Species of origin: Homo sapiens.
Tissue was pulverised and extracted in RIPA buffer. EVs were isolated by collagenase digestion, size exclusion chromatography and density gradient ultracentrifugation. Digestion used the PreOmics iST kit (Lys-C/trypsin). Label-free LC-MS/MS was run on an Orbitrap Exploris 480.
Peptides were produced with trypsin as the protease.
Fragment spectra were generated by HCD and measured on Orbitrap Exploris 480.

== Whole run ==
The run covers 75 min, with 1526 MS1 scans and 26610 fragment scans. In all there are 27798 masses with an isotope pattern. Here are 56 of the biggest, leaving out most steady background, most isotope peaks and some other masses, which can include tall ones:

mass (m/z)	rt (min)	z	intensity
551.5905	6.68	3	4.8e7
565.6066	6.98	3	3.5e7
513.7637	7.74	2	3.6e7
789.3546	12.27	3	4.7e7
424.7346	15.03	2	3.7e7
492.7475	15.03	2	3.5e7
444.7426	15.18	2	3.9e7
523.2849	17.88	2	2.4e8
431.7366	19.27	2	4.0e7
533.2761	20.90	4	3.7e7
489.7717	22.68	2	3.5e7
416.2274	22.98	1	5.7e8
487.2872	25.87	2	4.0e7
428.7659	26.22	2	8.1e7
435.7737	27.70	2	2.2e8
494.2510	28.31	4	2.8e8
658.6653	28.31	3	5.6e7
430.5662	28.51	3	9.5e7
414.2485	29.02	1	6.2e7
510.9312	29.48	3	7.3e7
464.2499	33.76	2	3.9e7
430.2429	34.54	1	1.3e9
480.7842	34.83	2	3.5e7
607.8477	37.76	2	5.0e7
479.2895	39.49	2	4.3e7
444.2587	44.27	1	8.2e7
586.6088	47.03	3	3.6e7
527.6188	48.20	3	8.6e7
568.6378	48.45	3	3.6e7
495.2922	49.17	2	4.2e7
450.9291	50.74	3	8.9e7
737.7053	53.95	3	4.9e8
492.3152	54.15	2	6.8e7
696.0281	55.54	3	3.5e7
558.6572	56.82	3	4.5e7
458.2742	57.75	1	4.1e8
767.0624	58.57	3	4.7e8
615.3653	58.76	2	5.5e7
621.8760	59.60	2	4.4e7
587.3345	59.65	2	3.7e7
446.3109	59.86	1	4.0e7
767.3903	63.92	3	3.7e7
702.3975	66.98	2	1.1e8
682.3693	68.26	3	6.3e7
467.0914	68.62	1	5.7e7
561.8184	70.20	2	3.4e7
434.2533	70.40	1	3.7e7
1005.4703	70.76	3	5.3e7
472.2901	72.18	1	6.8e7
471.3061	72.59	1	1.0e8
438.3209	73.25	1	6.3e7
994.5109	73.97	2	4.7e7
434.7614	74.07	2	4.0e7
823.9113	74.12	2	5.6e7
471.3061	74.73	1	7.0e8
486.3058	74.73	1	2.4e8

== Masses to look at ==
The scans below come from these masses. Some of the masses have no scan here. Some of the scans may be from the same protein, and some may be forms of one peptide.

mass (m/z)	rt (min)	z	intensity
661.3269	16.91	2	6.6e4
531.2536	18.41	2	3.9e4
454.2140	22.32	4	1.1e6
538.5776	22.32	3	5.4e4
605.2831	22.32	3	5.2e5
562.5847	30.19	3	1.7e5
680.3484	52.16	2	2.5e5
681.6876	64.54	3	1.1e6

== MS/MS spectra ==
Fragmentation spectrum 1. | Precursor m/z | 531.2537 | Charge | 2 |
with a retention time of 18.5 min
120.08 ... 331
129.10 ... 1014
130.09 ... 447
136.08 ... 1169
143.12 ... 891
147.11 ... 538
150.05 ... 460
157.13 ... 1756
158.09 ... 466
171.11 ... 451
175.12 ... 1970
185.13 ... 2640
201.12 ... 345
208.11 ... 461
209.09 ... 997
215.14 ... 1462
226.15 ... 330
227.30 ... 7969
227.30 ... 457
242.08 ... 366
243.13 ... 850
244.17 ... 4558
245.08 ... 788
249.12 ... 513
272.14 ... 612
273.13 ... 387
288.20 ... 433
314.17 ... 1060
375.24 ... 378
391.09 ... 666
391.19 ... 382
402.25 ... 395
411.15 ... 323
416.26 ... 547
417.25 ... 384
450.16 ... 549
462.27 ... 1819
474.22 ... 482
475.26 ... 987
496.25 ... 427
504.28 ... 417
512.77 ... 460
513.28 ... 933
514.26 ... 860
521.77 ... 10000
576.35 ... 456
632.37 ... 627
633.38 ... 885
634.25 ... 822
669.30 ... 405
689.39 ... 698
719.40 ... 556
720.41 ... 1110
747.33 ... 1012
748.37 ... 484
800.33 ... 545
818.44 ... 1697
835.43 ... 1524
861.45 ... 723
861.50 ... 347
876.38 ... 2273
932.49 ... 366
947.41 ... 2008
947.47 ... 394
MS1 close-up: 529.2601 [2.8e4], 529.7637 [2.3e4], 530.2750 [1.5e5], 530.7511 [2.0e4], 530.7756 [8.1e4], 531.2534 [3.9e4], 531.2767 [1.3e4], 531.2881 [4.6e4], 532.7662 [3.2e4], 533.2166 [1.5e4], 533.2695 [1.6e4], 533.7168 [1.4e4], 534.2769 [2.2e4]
Sequence: no confident match

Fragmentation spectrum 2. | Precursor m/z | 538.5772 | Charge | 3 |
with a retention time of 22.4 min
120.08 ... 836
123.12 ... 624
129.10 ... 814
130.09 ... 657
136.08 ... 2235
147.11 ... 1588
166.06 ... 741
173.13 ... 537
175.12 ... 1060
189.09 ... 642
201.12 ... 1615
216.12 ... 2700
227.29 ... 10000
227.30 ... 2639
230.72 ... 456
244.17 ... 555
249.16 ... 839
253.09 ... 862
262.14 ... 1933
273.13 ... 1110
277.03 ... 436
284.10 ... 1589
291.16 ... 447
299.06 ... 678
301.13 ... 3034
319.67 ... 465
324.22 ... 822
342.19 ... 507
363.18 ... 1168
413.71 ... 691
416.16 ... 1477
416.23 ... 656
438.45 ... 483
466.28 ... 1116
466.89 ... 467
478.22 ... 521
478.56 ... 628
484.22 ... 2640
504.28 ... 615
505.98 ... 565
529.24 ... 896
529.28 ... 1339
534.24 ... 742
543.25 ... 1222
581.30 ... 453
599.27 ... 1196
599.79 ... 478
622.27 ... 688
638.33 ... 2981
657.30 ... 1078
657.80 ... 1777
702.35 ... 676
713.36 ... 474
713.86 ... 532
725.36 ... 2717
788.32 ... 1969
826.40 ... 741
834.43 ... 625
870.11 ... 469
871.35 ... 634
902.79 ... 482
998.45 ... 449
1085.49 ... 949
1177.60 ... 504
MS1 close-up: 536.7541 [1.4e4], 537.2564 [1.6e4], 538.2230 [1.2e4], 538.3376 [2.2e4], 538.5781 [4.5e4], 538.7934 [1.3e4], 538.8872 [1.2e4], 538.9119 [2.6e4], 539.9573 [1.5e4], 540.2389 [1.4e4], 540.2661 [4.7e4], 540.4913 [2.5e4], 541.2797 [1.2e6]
Sequence: YHDISGDTSGDYRK
ID confidence: 99%
Protein: Annexin A11 (ANXA11, P50995)
Matched peaks: 147.11 y1 | 466.28 y3 | 581.30 y4 | 291.16 y4++ | 638.33 y5 | 319.67 y5++ | 725.36 y6 | 363.18 y6++ | 826.40 y7 | 413.71 y7++ | 998.45 y9 | 1085.49 y10 | 543.25 y10++ | 599.79 y11++ | 657.30 y12++ | 484.22 y13+++ | 301.13 b2 | 416.16 b3 | 529.24 b4 | 788.32 b7 | 129.10 y1-H2O | 130.09 y1-NH3 | 534.24 y10-H2O++ | 871.35 b8-H2O | 273.13 a2 | 136.08 imm Y

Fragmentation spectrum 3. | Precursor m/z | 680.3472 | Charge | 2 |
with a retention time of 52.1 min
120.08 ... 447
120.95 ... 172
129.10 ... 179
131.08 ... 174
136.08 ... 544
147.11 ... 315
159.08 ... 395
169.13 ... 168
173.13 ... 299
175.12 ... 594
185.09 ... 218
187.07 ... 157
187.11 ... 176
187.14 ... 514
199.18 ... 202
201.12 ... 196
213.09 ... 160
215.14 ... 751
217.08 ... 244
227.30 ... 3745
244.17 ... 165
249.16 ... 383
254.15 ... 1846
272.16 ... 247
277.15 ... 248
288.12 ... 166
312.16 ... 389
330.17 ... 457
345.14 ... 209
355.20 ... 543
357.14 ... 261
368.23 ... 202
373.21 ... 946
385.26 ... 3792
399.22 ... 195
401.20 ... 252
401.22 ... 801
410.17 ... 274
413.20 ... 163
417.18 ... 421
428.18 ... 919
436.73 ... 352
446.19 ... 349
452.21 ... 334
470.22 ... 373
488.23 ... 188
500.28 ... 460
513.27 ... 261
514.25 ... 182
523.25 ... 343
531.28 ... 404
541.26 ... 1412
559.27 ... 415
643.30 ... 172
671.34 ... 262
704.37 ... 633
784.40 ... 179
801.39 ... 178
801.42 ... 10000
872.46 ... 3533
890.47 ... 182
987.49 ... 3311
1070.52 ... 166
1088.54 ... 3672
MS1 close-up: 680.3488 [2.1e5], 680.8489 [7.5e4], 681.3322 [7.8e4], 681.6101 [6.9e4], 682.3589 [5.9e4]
Sequence: GTITDAPGFDPLR
ID confidence: 99%
Protein: Annexin A11 (ANXA11, P50995)
Matched peaks: 175.12 y1 | 385.26 y3 | 500.28 y4 | 704.37 y6 | 801.42 y7 | 401.22 y7++ | 872.46 y8 | 436.73 y8++ | 987.49 y9 | 1088.54 y10 | 159.08 b2 | 272.16 b3 | 373.21 b4 | 488.23 b5 | 559.27 b6 | 368.23 y3-NH3 | 784.40 y7-NH3 | 1070.52 y10-H2O | 254.15 b3-H2O | 355.20 b4-H2O | 470.22 b5-H2O | 541.26 b6-H2O | 131.08 a2 | 244.17 a3 | 531.28 a6 | 671.34 parent-H2O++ | 185.09 internal-DP-CO | 187.07 internal-DA | 187.14 internal-TI-CO | 213.09 internal-DP | 215.14 internal-TI | 217.08 internal-TD | 288.12 internal-TDA | 312.16 internal-ITD-H2O | 330.17 internal-ITD | 401.20 internal-ITDA | 417.18 internal-PGFD | 120.08 imm F

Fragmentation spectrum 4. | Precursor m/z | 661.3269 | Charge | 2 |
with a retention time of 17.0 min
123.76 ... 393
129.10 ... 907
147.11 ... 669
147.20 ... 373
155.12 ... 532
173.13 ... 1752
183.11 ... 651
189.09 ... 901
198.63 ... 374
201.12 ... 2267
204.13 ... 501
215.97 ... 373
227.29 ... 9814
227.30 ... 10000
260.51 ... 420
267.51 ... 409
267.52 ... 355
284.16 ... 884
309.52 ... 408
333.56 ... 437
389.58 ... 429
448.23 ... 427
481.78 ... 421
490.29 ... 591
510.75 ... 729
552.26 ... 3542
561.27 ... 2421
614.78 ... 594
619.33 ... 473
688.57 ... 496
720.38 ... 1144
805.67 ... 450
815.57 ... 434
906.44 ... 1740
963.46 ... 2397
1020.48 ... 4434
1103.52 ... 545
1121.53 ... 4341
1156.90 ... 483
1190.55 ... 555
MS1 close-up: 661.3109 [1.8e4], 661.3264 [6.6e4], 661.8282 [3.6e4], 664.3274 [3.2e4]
Sequence: ISTGGGETEETLK
ID confidence: 99%
Protein: Periostin (POSTN, Q15063)
Matched peaks: 147.11 y1 | 490.29 y4 | 619.33 y5 | 720.38 y6 | 906.44 y8 | 963.46 y9 | 1020.48 y10 | 510.75 y10++ | 1121.53 y11 | 561.27 y11++ | 201.12 b2 | 129.10 y1-H2O | 1103.52 y11-H2O | 552.26 y11-H2O++ | 1190.55 y12-H2O | 183.11 b2-H2O | 284.16 b3-H2O | 173.13 a2 | 189.09 internal-ST

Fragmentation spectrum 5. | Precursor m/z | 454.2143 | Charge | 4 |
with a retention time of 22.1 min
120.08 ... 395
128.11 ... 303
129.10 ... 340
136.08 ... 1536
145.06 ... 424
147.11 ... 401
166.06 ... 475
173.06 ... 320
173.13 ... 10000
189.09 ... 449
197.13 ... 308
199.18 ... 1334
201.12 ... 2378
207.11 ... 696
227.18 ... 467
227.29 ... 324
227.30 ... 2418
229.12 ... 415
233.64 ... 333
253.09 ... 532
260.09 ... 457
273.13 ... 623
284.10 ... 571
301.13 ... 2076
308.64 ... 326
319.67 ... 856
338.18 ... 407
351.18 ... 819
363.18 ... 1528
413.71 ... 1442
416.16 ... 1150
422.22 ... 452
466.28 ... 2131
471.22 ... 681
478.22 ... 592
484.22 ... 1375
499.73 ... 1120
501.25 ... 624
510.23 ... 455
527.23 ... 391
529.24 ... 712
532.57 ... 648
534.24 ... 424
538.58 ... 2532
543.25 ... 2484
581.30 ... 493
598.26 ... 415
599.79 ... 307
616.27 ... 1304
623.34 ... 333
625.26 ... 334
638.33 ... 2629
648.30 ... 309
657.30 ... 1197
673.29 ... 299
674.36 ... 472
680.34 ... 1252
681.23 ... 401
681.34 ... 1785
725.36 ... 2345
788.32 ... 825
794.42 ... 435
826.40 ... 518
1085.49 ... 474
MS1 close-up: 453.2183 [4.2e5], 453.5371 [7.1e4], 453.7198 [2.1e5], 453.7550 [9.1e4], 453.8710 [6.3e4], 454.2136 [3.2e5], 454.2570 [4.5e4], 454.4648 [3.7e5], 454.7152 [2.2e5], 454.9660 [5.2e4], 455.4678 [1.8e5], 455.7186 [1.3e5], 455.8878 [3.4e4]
Relative to scan 2, this peptide measures about 200.12 Da heavier. The two peak together, so the shorter may have broken off the longer in the ion source. Recurring here: that scan's y6++, y7, y7++, y10, y10++, y11++, y12++ and y13+++. Shifted by that mass: that scan's b2 to 501.25 (b4 here), b3 to 616.27 (b5 here).
Sequence: SLYHDISGDTSGDYRK
ID confidence: 99%
Protein: Annexin A11 (ANXA11, P50995)
Matched peaks: 147.11 y1 | 466.28 y3 | 233.64 y3++ | 581.30 y4 | 638.33 y5 | 319.67 y5++ | 725.36 y6 | 363.18 y6++ | 826.40 y7 | 413.71 y7++ | 471.22 y8++ | 499.73 y9++ | 1085.49 y10 | 543.25 y10++ | 599.79 y11++ | 657.30 y12++ | 484.22 y13+++ | 538.58 y14+++ | 201.12 b2 | 501.25 b4 | 616.27 b5 | 308.64 b5++ | 129.10 y1-H2O | 534.24 y10-H2O++ | 648.30 y12-H2O++ | 598.26 b5-H2O | 173.13 a2 | 145.06 internal-SG | 173.06 internal-GD | 189.09 internal-TS | 229.12 internal-DI | 253.09 internal-HD | 260.09 internal-SGD | 273.13 internal-YH-CO | 301.13 internal-YH | 416.16 internal-YHD | 529.24 internal-LYHD | 136.08 imm Y

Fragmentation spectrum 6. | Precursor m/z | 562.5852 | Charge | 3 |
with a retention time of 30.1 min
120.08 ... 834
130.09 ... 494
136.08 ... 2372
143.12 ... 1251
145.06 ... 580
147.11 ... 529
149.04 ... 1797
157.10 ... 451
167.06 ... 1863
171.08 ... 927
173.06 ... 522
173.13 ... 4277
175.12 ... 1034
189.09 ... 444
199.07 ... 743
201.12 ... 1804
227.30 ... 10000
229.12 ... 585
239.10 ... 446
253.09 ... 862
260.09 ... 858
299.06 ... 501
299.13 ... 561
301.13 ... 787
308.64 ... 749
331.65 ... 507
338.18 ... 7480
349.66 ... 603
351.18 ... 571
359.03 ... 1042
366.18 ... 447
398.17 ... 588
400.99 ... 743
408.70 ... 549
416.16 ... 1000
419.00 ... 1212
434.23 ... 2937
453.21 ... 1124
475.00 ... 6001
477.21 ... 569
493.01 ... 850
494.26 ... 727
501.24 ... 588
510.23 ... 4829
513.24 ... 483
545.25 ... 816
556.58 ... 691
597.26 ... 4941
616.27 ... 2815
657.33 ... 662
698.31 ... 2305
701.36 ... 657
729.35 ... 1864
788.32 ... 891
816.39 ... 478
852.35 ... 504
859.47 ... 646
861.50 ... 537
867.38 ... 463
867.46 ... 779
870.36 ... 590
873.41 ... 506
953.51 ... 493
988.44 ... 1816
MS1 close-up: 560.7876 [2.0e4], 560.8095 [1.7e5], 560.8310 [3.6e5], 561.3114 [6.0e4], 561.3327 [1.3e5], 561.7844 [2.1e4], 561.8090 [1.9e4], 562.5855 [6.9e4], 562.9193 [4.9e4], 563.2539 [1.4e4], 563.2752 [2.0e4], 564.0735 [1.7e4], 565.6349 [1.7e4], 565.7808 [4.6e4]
Relative to scan 5, the neutral mass is about 128.09 Da lighter. Recurring here: scan 5's b2, b4, b5 and b5++. Moved by the same mass, divided by the ion's charge: that scan's y3 to 338.18 (y2 here), y4 to 453.21 (y3 here), y5 to 510.23 (y4 here), y6 to 597.26 (y5 here), y6++ to 299.13 (y5++ here).
Sequence: SLYHDISGDTSGDYR
ID confidence: 99%
Protein: Annexin A11 (ANXA11, P50995)
Matched peaks: 175.12 y1 | 338.18 y2 | 453.21 y3 | 510.23 y4 | 597.26 y5 | 299.13 y5++ | 698.31 y6 | 349.66 y6++ | 870.36 y8 | 201.12 b2 | 501.24 b4 | 616.27 b5 | 308.64 b5++ | 729.35 b6 | 816.39 b7 | 408.70 b7++ | 873.41 b8 | 988.44 b9 | 545.25 b10++ | 398.17 y7-H2O++ | 852.35 y8-H2O | 173.13 a2 | 701.36 a6 | 556.58 parent-H2O+++ | 145.06 internal-SG | 171.08 internal-TS-H2O | 173.06 internal-GD | 189.09 internal-TS | 229.12 internal-DI | 253.09 internal-HD | 260.09 internal-SGD | 301.13 internal-YH | 366.18 internal-HDI | 416.16 internal-YHD | 136.08 imm Y

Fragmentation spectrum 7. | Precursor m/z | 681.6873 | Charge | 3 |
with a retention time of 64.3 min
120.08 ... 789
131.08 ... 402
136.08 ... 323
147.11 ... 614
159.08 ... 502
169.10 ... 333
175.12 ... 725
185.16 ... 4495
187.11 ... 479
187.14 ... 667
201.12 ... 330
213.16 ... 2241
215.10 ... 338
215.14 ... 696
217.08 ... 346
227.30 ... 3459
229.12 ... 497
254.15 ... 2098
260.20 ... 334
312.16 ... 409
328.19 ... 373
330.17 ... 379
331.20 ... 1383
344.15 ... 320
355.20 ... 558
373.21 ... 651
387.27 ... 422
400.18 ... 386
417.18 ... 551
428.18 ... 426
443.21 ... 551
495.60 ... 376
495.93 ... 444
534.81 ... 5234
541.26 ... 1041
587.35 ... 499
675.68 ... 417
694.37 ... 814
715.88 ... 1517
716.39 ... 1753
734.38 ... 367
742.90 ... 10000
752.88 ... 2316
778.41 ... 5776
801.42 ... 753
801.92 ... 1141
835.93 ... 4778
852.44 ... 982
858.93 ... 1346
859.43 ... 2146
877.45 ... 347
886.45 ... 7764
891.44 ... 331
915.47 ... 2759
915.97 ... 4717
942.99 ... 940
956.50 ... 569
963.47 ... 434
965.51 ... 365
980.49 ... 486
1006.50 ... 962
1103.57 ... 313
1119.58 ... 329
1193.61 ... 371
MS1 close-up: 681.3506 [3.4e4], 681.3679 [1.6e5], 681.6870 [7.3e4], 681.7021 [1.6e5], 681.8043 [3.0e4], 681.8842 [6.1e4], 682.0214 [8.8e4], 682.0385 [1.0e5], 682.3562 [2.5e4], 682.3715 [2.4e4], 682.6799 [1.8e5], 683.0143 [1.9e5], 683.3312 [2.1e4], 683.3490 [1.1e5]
Relative to scan 3, the neutral mass is about 683.36 Da heavier. The peaks in common include scan 3's b2, b4 and y1. Shifted by that mass, divided by the ion's charge: scan 3's y7++ to 742.90 (y13++ here), y8++ to 778.41 (y14++ here).
Sequence: GTITDAPGFDPLRDAEVLR
ID confidence: 99%
Protein: Annexin A11 (ANXA11, P50995)
Matched peaks: 175.12 y1 | 387.27 y3 | 587.35 y5 | 534.81 y9++ | 694.37 y12++ | 742.90 y13++ | 778.41 y14++ | 835.93 y15++ | 886.45 y16++ | 942.99 y17++ | 159.08 b2 | 373.21 b4 | 734.38 y13-NH3++ | 877.45 y16-H2O++ | 254.15 b3-H2O | 355.20 b4-H2O | 541.26 b6-H2O | 131.08 a2 | 675.68 parent-H2O+++ | 169.10 internal-AP | 185.16 internal-VL-CO | 187.14 internal-TI-CO | 201.12 internal-EV-CO | 213.16 internal-VL | 215.14 internal-TI | 217.08 internal-TD | 229.12 internal-EV | 312.16 internal-ITD-H2O | 330.17 internal-ITD | 417.18 internal-PGFD | 120.08 imm F
Likely co-fragmented peptide: VDIDVPDVNVQGPDWHLK, 3+, precursor 682.68. Ions: 147.11 y1 | 215.10 b2 | 260.20 y2 | 328.19 b3 | 443.21 b4 | 852.44 y7 | 980.49 y8 | 1193.61 y10

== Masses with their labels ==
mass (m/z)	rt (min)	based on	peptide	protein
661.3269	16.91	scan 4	ISTGGGETEETLK	POSTN
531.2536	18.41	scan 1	unknown	-
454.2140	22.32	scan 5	SLYHDISGDTSGDYRK	ANXA11
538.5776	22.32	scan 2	YHDISGDTSGDYRK	ANXA11
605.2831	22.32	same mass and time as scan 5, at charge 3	SLYHDISGDTSGDYRK	ANXA11
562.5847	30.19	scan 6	SLYHDISGDTSGDYR	ANXA11
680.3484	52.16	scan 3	GTITDAPGFDPLR	ANXA11
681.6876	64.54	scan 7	GTITDAPGFDPLRDAEVLR	ANXA11

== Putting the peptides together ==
- Scans 2, 3, 5, 6 and 7: 5 peptides of Annexin A11 (ANXA11, P50995). These scans cover residues 192-210 and 480-495 of its 505 residues.